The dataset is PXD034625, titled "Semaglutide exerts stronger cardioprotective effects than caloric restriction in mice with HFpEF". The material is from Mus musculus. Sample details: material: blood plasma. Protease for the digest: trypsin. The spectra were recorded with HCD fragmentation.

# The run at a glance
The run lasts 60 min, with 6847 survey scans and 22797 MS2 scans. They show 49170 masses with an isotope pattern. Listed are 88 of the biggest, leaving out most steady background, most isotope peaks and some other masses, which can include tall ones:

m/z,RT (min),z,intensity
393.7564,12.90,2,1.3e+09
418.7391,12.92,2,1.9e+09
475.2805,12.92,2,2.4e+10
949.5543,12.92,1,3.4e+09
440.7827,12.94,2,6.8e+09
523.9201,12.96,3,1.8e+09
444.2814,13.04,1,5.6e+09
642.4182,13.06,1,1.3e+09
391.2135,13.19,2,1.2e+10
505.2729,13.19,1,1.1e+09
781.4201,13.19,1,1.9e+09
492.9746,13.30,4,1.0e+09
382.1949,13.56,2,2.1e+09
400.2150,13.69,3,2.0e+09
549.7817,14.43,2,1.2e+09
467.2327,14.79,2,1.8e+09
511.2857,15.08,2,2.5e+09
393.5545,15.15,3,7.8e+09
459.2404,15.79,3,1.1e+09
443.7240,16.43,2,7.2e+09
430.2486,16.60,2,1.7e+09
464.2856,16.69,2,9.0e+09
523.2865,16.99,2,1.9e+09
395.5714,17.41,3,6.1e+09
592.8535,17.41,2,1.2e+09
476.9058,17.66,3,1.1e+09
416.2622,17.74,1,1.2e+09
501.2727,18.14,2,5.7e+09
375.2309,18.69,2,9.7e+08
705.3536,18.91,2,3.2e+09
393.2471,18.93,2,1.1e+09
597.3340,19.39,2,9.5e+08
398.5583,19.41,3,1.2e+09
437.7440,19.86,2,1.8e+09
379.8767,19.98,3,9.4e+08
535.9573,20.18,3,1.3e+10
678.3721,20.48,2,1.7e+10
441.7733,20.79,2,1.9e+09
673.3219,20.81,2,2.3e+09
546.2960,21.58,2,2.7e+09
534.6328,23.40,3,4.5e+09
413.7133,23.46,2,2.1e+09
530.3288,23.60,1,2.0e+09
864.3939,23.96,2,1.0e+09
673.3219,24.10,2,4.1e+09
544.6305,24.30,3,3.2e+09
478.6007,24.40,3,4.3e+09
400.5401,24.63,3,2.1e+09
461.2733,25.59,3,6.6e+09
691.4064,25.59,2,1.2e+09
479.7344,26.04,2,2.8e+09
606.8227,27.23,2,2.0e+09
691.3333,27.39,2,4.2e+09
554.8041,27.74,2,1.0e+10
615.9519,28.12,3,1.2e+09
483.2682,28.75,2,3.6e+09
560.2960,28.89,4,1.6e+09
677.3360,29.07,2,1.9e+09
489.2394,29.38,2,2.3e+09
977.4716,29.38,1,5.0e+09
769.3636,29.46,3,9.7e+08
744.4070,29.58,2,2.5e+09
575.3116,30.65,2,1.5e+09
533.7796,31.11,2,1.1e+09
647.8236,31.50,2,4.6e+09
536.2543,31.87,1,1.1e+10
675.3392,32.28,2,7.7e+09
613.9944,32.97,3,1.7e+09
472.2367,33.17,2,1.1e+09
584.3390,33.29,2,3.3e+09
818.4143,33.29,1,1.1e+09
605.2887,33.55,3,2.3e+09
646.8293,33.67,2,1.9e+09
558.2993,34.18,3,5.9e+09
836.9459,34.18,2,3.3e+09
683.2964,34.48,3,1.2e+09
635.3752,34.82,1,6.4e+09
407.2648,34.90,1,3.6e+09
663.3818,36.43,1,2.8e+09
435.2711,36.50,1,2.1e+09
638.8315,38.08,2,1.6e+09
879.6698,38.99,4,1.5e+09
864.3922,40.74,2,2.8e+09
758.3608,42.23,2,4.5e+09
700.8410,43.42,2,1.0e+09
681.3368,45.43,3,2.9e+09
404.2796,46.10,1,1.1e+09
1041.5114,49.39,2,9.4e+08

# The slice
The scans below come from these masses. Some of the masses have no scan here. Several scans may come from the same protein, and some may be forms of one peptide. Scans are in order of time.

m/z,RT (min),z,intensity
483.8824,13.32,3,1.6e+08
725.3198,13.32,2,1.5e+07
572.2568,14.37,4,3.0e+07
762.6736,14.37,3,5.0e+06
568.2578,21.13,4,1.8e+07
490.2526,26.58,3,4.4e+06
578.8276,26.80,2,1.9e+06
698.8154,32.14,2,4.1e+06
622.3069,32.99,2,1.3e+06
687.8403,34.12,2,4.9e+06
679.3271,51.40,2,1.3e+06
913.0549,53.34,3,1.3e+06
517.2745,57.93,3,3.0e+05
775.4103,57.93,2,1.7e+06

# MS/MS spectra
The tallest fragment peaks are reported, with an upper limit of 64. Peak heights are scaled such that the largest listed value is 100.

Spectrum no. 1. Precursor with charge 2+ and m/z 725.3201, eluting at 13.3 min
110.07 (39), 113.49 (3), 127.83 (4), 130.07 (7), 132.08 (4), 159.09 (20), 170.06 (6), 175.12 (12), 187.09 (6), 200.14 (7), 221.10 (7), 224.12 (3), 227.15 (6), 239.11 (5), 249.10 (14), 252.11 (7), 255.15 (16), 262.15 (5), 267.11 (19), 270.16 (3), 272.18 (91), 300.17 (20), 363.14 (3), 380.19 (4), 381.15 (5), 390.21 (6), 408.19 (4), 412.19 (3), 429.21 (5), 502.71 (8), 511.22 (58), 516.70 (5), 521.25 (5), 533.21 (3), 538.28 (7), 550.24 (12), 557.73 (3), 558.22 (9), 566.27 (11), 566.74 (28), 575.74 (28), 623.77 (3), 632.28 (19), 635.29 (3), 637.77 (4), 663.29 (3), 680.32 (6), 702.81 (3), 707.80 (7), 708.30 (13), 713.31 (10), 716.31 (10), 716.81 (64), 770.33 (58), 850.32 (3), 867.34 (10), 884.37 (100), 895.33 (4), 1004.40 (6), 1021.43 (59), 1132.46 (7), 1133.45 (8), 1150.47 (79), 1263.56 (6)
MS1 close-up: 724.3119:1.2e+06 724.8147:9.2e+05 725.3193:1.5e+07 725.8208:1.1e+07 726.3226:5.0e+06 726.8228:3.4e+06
Marked peaks:
175.12	y1 +R
262.15	y2 +S
390.21	y3 +Q
550.24	y4 +C(cam)
713.31	y5 +Y
770.33	y6 +G
884.37	y7 +N
1021.43	y8 +H
511.22	y8²⁺
1150.47	y9 +E
575.74	y9²⁺
1263.56	y10 +I
632.28	y10²⁺
300.17	b2 +WI
429.21	b3 +E
566.27	b4 +H
680.32	b5 +N
533.21	y4-NH3
867.34	y7-NH3
1004.40	y8-NH3
502.71	y8-NH3²⁺
1132.46	y9-H2O
1133.45	y9-NH3
566.74	y9-H2O²⁺
623.77	y10-NH3²⁺
663.29	b5-NH3
272.18	a2
538.28	a4
716.31	precursor-H2O²⁺
716.81	precursor-NH3²⁺
239.11	internal EH-CO
249.10	internal EH-H2O
252.11	internal HN
267.11	internal EH
363.14	internal EHN-H2O
380.19	internal IEH
381.15	internal EHN
110.07	Imm-H
159.09	Imm-W
Match: WIEHNGYC(cam)QSR
Chance of being right: 99%
Source protein: Retinol-binding protein 4 (Rbp4, Q00724)

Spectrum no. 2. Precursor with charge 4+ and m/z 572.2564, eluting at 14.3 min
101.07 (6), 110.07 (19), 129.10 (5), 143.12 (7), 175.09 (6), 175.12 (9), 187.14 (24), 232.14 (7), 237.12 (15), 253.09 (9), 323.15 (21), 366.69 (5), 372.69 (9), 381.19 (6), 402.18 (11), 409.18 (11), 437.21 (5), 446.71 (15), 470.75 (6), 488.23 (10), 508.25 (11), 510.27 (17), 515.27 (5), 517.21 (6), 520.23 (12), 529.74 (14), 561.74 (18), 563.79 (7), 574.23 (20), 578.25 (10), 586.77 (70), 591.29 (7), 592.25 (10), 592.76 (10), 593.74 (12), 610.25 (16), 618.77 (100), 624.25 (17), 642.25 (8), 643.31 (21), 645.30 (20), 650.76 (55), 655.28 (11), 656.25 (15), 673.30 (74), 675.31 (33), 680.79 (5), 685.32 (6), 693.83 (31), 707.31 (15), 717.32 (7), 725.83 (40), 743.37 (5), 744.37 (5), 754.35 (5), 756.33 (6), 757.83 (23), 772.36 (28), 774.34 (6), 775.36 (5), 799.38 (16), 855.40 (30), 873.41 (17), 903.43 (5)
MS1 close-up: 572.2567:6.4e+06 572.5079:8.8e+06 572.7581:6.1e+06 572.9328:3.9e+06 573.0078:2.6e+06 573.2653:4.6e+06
Marked peaks:
175.12	y1 +R
366.69	y6²⁺
446.71	y7²⁺ +C(cam)
520.23	y8²⁺ +M(ox)
593.74	y9²⁺ +M(ox)
650.76	y10²⁺ +N
707.31	y11²⁺ +I
757.83	y12²⁺ +T
402.18	b3 +TYH
517.21	b4 +D
574.23	b5 +G
673.30	b6 +V
772.36	b7 +V
873.41	b8 +T
437.21	b8²⁺
515.27	y4-NH3
488.23	y8-CH4SO²⁺
561.74	y9-CH4SO²⁺
618.77	y10-CH4SO²⁺
642.25	y10-NH3²⁺
675.31	y11-CH4SO²⁺
725.83	y12-CH4SO²⁺
655.28	b6-H2O
754.35	b7-H2O
855.40	b8-H2O
237.12	a2
645.30	a6
744.37	a7
409.18	internal HDGV
110.07	Imm-H
Match: TYHDGVVTINM(ox)M(ox)C(cam)AESNRR
Chance of being right: 99%
Source protein: Complement factor D (Cfd, P03953)

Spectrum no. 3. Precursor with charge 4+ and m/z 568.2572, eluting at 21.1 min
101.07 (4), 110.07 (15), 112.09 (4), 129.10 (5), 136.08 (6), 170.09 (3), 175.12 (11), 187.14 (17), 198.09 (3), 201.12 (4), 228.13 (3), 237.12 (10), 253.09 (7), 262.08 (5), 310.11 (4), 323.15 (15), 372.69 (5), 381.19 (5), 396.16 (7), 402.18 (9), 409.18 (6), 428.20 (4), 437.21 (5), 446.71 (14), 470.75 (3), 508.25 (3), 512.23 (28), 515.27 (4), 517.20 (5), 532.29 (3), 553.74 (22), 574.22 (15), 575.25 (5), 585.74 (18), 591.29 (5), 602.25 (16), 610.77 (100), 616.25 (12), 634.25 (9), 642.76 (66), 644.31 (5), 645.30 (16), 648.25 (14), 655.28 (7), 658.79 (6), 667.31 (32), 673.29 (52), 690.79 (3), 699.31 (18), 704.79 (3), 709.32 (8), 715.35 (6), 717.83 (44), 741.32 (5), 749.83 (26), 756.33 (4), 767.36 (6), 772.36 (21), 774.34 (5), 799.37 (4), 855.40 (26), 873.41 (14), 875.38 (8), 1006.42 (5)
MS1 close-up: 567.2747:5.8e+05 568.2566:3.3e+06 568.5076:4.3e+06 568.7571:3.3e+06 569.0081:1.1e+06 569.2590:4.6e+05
Compared with scan 2, the neutral mass is about 16.00 Da lighter. The peaks in common include scan 2's b4, b5, b6, b7, b8, b8²⁺, y1 and y7²⁺. Shifted by that mass, divided by the ion's charge: scan 2's y8²⁺ to 512.23, y9²⁺ to 585.74, y10²⁺ to 642.76, y11²⁺ to 699.31, y12²⁺ to 749.83.
Marked peaks:
175.12	y1 +R
532.29	y4 +SNR
446.71	y7²⁺ +C(cam)AE
512.23	y8²⁺ +M
585.74	y9²⁺ +M(ox)
642.76	y10²⁺ +N
699.31	y11²⁺ +I
749.83	y12²⁺ +T
799.37	y13²⁺ +V
402.18	b3 +TYH
517.20	b4 +D
574.22	b5 +G
673.29	b6 +V
772.36	b7 +V
873.41	b8 +T
437.21	b8²⁺
515.27	y4-NH3
644.31	y5-NH3
715.35	y6-NH3
875.38	y7-NH3
1006.42	y8-NH3
553.74	y9-CH4SO²⁺
610.77	y10-CH4SO²⁺
634.25	y10-NH3²⁺
667.31	y11-CH4SO²⁺
690.79	y11-NH3²⁺
717.83	y12-CH4SO²⁺
741.32	y12-NH3²⁺
767.36	y13-CH4SO²⁺
655.28	b6-H2O
855.40	b8-H2O
428.20	b8-H2O²⁺
237.12	a2
645.30	a6
201.12	internal VT
228.13	internal IN
253.09	internal HD
262.08	internal NM(ox)
310.11	internal HDG
409.18	internal HDGV
110.07	Imm-H
112.09	Imm-R-NH3
136.08	Imm-Y
Match: TYHDGVVTINM(ox)MC(cam)AESNRR
Chance of being right: 98%
Source protein: Complement factor D (Cfd, P03953)

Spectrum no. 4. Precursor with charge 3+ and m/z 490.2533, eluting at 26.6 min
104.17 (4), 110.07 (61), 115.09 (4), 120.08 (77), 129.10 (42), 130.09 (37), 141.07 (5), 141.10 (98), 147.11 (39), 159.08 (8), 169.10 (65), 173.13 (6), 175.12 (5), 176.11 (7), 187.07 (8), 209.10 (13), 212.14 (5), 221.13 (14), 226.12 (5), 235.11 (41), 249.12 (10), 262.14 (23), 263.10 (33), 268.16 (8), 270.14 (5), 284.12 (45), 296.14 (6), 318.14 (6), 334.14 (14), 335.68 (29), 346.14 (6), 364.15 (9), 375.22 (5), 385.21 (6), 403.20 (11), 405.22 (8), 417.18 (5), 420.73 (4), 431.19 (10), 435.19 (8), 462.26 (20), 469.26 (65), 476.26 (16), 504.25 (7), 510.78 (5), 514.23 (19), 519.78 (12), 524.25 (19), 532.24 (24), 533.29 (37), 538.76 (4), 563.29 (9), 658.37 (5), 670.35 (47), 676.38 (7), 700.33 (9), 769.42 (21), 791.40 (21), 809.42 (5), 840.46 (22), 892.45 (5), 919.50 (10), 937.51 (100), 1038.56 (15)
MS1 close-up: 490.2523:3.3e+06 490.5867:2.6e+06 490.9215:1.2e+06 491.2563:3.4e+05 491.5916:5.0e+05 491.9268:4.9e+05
Marked peaks:
147.11	y1 +K
262.14	y2 +D
375.22	y3 +L
462.26	y4 +S
533.29	y5 +A
670.35	y6 +H
335.68	y6²⁺
769.42	y7 +V
385.21	y7²⁺
840.46	y8 +A
420.73	y8²⁺
937.51	y9 +P
469.26	y9²⁺
1038.56	y10 +T
519.78	y10²⁺
169.10	b2 +PA
284.12	b3 +D
431.19	b4 +F
532.24	b5 +T
700.33	b7 +PA
504.25	b10²⁺ +VHA
129.10	y1-H2O
130.09	y1-NH3
919.50	y9-H2O
510.78	y10-H2O²⁺
514.23	b5-H2O
538.76	b11-H2O²⁺
141.10	a2
403.20	a4
141.07	internal AS-H2O
159.08	internal AS
187.07	internal AD
209.10	internal HA
221.13	internal FT-CO
235.11	internal DF-CO
249.12	internal FT
263.10	internal DF
268.16	internal PAV
270.14	internal TPA
296.14	internal HAS
334.14	internal ADF
346.14	internal DFT-H2O
364.15	internal DFT
405.22	internal PAVH
435.19	internal ADFT
476.26	internal PAVHA
563.29	internal PAVHAS
110.07	Imm-H
120.08	Imm-F
Match: PADFTPAVHASLDK
Chance of being right: 99%
Source protein: Hemoglobin subunit alpha (Hba, P01942) (or a close relative)

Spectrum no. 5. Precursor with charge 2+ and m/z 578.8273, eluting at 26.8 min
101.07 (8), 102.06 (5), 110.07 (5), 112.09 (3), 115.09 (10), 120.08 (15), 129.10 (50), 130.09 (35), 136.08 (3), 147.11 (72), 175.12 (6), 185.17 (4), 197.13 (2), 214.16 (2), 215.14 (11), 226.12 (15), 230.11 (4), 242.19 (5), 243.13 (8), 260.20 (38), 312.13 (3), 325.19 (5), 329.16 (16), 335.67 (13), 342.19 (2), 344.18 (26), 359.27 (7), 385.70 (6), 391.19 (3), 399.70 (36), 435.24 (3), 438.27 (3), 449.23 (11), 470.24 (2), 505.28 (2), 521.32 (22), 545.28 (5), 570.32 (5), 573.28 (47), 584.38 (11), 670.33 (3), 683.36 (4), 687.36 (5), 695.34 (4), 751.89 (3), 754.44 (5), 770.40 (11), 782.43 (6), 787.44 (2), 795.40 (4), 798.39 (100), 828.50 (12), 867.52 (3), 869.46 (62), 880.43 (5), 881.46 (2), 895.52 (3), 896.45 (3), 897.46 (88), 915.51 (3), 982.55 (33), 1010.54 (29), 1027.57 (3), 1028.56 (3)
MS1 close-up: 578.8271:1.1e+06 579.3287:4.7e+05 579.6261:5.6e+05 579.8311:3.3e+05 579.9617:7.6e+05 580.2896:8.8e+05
Marked peaks:
147.11	y1 +K
260.20	y2 +I
359.27	y3 +V
584.38	y5 +PQ
828.50	y7 +PF
521.32	y9²⁺ +GR
329.16	b3 +DGR
573.28	b5 +PF
670.33	b6 +P
335.67	b6²⁺
798.39	b7 +Q
399.70	b7²⁺
897.46	b8 +V
449.23	b8²⁺
1010.54	b9 +I
129.10	y1-H2O
130.09	y1-NH3
242.19	y2-H2O
312.13	b3-NH3
391.19	b7-NH3²⁺
880.43	b8-NH3
545.28	a5
770.40	a7
869.46	a8
982.55	a9
570.32	precursor-NH3²⁺
226.12	internal PQ
325.19	internal PQV
438.27	internal PQVI
470.24	internal PFPQ
101.07	Imm-Q
112.09	Imm-R-NH3
120.08	Imm-F
Match: DGRPFPQVIK
Chance of being right: 99%
Source protein: Fructose-bisphosphate aldolase A (Aldoa, P05064)

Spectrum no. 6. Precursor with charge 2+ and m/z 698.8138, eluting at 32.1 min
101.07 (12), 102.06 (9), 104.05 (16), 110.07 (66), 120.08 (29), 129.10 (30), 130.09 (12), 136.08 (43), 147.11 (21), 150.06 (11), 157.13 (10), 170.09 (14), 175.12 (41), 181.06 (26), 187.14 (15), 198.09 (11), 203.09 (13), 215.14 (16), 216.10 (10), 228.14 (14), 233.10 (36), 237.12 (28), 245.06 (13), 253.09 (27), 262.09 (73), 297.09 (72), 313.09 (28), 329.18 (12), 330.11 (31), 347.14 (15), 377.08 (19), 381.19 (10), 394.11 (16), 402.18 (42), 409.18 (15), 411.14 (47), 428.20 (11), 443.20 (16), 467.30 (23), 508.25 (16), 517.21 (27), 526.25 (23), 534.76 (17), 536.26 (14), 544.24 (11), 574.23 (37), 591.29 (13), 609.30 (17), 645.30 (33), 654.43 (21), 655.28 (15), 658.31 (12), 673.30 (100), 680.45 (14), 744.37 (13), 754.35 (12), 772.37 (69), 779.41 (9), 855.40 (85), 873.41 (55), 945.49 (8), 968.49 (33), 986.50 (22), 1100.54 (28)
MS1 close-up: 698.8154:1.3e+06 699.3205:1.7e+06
Compared with scan 3, this peptide measures about 873.39 Da lighter. Shared peaks include scan 3's b3, b4, b5, b6, b7 and b8.
Marked peaks:
150.06	y1 +M
297.09	y2 +M(ox)
411.14	y3 +N
402.18	b3 +TYH
517.21	b4 +D
574.23	b5 +G
673.30	b6 +V
772.37	b7 +V
873.41	b8 +T
986.50	b9 +I
1100.54	b10 +N
233.10	y2-CH4SO
347.14	y3-CH4SO
394.11	y3-NH3
655.28	b6-H2O
754.35	b7-H2O
855.40	b8-H2O
428.20	b8-H2O²⁺
968.49	b9-H2O
237.12	a2
645.30	a6
744.37	a7
187.14	internal TI-CO
215.14	internal TI
228.14	internal IN
253.09	internal HD
262.09	internal NM(ox)
329.18	internal TIN
409.18	internal HDGV
104.05	Imm-M
110.07	Imm-H
136.08	Imm-Y
Match: TYHDGVVTINM(ox)M
Chance of being right: 95%
Source protein: Complement factor D (Cfd, P03953)

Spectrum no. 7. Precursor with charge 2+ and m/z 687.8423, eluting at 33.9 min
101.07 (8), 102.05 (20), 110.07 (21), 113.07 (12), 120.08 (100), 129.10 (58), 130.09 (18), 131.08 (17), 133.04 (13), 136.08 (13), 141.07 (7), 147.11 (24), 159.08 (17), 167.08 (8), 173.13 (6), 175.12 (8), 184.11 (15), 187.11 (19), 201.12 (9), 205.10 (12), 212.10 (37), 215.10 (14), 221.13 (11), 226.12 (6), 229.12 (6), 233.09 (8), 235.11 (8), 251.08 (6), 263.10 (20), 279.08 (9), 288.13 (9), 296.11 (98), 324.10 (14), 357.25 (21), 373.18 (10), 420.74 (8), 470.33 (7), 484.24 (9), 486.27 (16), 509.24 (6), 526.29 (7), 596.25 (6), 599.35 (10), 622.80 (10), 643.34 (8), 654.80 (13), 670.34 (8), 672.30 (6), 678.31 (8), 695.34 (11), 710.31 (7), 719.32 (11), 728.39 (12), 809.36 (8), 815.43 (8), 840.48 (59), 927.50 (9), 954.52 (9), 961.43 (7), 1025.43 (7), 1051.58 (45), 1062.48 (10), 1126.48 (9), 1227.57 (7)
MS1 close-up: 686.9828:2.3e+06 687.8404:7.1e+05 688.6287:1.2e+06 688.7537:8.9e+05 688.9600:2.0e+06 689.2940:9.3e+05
Marked peaks:
147.11	y1 +K
357.25	y3 +PL
470.33	y4 +L
840.48	y8
420.74	y8²⁺
954.52	y9 +N
1051.58	y10 +P
526.29	y10²⁺
324.10	b2 +C(cam)Y
129.10	y1-H2O
130.09	y1-NH3
133.04	a1
296.11	a2
484.24	internal PGSEL
102.05	Imm-E
136.08	Imm-Y
Match: C(cam)YPNPGSELPLK
Chance of being right: 99%
Source protein: Insulin-like growth factor-binding protein 2 (Igfbp2, P47877)

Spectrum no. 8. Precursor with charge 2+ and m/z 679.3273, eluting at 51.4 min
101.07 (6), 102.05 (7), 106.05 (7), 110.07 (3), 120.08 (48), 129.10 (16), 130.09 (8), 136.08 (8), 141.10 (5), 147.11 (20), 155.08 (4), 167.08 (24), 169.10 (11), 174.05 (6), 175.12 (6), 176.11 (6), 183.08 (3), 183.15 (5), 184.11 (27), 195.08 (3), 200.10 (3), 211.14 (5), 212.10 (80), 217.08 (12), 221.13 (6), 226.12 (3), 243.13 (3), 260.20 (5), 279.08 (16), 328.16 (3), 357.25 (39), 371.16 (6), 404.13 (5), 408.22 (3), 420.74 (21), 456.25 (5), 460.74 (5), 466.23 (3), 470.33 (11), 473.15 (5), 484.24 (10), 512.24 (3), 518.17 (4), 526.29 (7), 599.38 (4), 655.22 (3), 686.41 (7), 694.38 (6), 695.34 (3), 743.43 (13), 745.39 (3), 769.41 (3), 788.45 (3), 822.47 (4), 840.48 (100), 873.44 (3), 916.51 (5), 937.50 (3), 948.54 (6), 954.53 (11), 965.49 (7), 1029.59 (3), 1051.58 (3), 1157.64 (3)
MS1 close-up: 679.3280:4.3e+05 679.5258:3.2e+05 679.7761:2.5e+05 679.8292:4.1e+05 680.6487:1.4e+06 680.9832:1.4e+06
Compared with scan 7, the neutral mass is about 17.03 Da lighter. The peaks in common include scan 7's y1, y3, y4, y8, y8²⁺, y9, y10 and y10²⁺.
Marked peaks:
147.11	y1 +K
260.20	y2 +L
357.25	y3 +P
470.33	y4 +L
599.38	y5 +E
686.41	y6 +S
743.43	y7 +G
840.48	y8 +P
420.74	y8²⁺
954.53	y9 +N
1051.58	y10 +P
526.29	y10²⁺
404.13	b3 +C(pyrocam)YP
518.17	b4 +N
129.10	y1-H2O
130.09	y1-NH3
822.47	y8-H2O
937.50	y9-NH3
655.22	b6-NH3
279.08	a2
155.08	internal PG
183.15	internal LP-CO
184.11	internal PN-CO
211.14	internal LP
212.10	internal PN
217.08	internal SE
243.13	internal EL
371.16	internal PGSE
484.24	internal PGSEL
102.05	Imm-E
136.08	Imm-Y
Match: C(pyrocam)YPNPGSELPLK
Chance of being right: 75%
Source protein: Insulin-like growth factor-binding protein 2 (Igfbp2, P47877), if the peptide is right

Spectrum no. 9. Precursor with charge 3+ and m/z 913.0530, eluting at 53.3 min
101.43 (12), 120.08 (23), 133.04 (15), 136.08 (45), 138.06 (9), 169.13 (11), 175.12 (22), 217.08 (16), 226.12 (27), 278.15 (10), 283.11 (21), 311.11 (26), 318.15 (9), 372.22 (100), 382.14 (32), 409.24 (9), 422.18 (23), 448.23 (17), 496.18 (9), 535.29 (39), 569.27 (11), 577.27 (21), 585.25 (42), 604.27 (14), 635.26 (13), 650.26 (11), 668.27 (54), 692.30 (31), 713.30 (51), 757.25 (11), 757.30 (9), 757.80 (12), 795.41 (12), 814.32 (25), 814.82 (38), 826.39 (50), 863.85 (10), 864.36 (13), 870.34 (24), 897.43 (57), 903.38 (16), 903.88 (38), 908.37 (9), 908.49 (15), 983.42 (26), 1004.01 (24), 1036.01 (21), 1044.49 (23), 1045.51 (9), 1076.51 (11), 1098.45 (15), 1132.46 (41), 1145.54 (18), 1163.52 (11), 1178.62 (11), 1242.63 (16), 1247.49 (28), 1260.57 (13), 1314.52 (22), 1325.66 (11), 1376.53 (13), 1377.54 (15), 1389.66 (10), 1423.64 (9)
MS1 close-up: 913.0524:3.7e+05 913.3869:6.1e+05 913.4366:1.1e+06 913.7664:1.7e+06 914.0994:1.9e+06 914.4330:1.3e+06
Marked peaks:
175.12	y1 +R
422.18	y3 +SC(cam)
585.25	y4 +Y
713.30	y5 +Q
826.39	y6 +L
897.43	y7 +A
1044.49	y8 +F
1145.54	y9 +T
1260.57	y10 +D
1423.64	y11 +Y
757.25	b6
870.34	b7 +I
983.42	b8 +I
1098.45	b9 +D
1314.52	b11 +TD
120.08	Imm-F
133.04	Imm-C(cam)
136.08	Imm-Y
Match: GNDDHW(diox)IIDTDYDTFALQYSC(cam)R
Chance of being right: 80%
Source protein: Retinol-binding protein 4 (Rbp4, Q00724), if the peptide is right

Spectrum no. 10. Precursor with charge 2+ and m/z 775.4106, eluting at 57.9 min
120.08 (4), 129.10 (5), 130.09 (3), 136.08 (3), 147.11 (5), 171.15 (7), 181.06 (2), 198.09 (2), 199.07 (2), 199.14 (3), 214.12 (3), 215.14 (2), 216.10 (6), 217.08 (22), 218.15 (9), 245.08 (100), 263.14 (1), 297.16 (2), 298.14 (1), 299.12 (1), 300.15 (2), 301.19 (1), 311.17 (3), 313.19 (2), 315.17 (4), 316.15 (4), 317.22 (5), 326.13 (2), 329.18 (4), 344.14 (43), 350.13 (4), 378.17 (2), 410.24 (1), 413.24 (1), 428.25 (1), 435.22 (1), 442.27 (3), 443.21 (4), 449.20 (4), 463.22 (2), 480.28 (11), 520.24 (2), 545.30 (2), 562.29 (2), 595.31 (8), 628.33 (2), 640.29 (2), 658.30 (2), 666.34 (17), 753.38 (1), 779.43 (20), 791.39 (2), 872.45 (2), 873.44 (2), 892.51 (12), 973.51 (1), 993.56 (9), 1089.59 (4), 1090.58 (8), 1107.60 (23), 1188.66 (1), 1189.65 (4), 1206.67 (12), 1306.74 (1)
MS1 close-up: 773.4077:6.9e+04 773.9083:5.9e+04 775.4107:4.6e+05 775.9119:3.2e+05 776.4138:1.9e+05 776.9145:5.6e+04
Marked peaks:
147.11	y1 +K
218.15	y2 +A
317.22	y3 +V
480.28	y4 +Y
595.31	y5 +D
666.34	y6 +A
779.43	y7 +I
892.51	y8 +L
993.56	y9 +T
1107.60	y10 +N
1206.67	y11 +V
245.08	b2 +DE
344.14	b3 +V
443.21	b4 +V
658.30	b6 +NT
129.10	y1-H2O
130.09	y1-NH3
1089.59	y10-H2O
1090.58	y10-NH3
545.30	y10-H2O²⁺
1188.66	y11-H2O
1189.65	y11-NH3
326.13	b3-H2O
640.29	b6-H2O
753.38	b7-H2O
217.08	a2
316.15	a3
171.15	internal VV-CO
198.09	internal NT-H2O
199.14	internal VV
214.12	internal VN
215.14	internal TL
216.10	internal NT
263.14	internal YV
297.16	internal VNT-H2O
300.15	internal IAD
311.17	internal NTL-H2O
313.19	internal VVN
315.17	internal VNT
329.18	internal NTL
350.13	internal ADY
378.17	internal DYV
413.24	internal LIAD
428.25	internal VNTL
442.27	internal NTLI
449.20	internal ADYV
463.22	internal IADY
136.08	Imm-Y
Match: DEVVNTLIADYVAK
Chance of being right: 99%
Source protein: Collectin-10 (Colec10, Q8CF98)

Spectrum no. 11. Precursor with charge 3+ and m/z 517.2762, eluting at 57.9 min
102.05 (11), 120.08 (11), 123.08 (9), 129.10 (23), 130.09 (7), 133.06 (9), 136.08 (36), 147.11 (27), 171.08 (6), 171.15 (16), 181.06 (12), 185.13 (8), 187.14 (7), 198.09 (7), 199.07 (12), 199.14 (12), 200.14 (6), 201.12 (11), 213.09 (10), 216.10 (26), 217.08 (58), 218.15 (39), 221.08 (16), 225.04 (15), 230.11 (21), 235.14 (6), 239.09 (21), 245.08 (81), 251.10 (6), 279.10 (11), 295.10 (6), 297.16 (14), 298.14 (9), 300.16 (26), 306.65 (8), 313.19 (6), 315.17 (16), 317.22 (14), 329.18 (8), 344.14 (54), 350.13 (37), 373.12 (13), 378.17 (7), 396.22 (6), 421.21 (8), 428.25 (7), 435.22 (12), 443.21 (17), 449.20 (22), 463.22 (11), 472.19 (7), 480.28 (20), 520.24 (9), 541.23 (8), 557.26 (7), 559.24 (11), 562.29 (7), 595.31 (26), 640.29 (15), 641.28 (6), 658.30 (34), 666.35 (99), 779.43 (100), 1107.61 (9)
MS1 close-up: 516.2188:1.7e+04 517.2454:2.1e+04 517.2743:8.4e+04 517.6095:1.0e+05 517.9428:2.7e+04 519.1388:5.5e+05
The same neutral mass as scan 10, at another charge and at about the same time. Shared peaks include that scan's y1, y2, y3, y4, y5, y6, y7 and y10.
Marked peaks:
147.11	y1 +K
218.15	y2 +A
317.22	y3 +V
480.28	y4 +Y
595.31	y5 +D
666.35	y6 +A
779.43	y7 +I
1107.61	y10 +NTL
245.08	b2 +DE
344.14	b3 +V
443.21	b4 +V
557.26	b5 +N
658.30	b6 +T
129.10	y1-H2O
130.09	y1-NH3
200.14	y2-H2O
201.12	y2-NH3
640.29	b6-H2O
641.28	b6-NH3
217.08	a2
171.15	internal VV-CO
185.13	internal IA
198.09	internal NT-H2O
199.14	internal VV
216.10	internal NT
251.10	internal DY-CO
279.10	internal DY
297.16	internal VNT-H2O
300.16	internal IAD
313.19	internal VVN
315.17	internal VNT
329.18	internal NTL
350.13	internal ADY
378.17	internal DYV
428.25	internal VNTL
449.20	internal ADYV
463.22	internal IADY
102.05	Imm-E
136.08	Imm-Y
Match: DEVVNTLIADYVAK
Chance of being right: 99%
Source protein: Collectin-10 (Colec10, Q8CF98)

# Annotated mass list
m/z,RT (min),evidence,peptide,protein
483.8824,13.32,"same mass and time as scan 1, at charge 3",WIEHNGYC(cam)QSR,Rbp4
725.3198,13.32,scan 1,WIEHNGYC(cam)QSR,Rbp4
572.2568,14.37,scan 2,TYHDGVVTINM(ox)M(ox)C(cam)AESNRR,Cfd
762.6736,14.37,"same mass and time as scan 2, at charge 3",TYHDGVVTINM(ox)M(ox)C(cam)AESNRR,Cfd
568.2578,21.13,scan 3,TYHDGVVTINM(ox)MC(cam)AESNRR,Cfd
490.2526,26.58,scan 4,PADFTPAVHASLDK,Hba (or a close relative)
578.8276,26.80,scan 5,DGRPFPQVIK,Aldoa
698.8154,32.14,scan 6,TYHDGVVTINM(ox)M,Cfd
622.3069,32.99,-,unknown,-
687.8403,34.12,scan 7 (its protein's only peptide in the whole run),C(cam)YPNPGSELPLK,Igfbp2 (rests on one peptide)
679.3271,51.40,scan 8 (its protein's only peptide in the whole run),C(pyrocam)YPNPGSELPLK (uncertain),"Igfbp2, if the peptide is right (rests on one peptide)"
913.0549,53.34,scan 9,GNDDHW(diox)IIDTDYDTFALQYSC(cam)R (uncertain),"Rbp4, if the peptide is right"
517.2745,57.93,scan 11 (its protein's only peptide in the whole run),DEVVNTLIADYVAK,Colec10 (rests on one peptide)
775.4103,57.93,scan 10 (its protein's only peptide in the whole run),DEVVNTLIADYVAK,Colec10 (rests on one peptide)

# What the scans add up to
- Scans 2, 3 and 6: 2 peptides of Complement factor D (Cfd, P03953). These scans cover residues 184-202 of its 259 residues.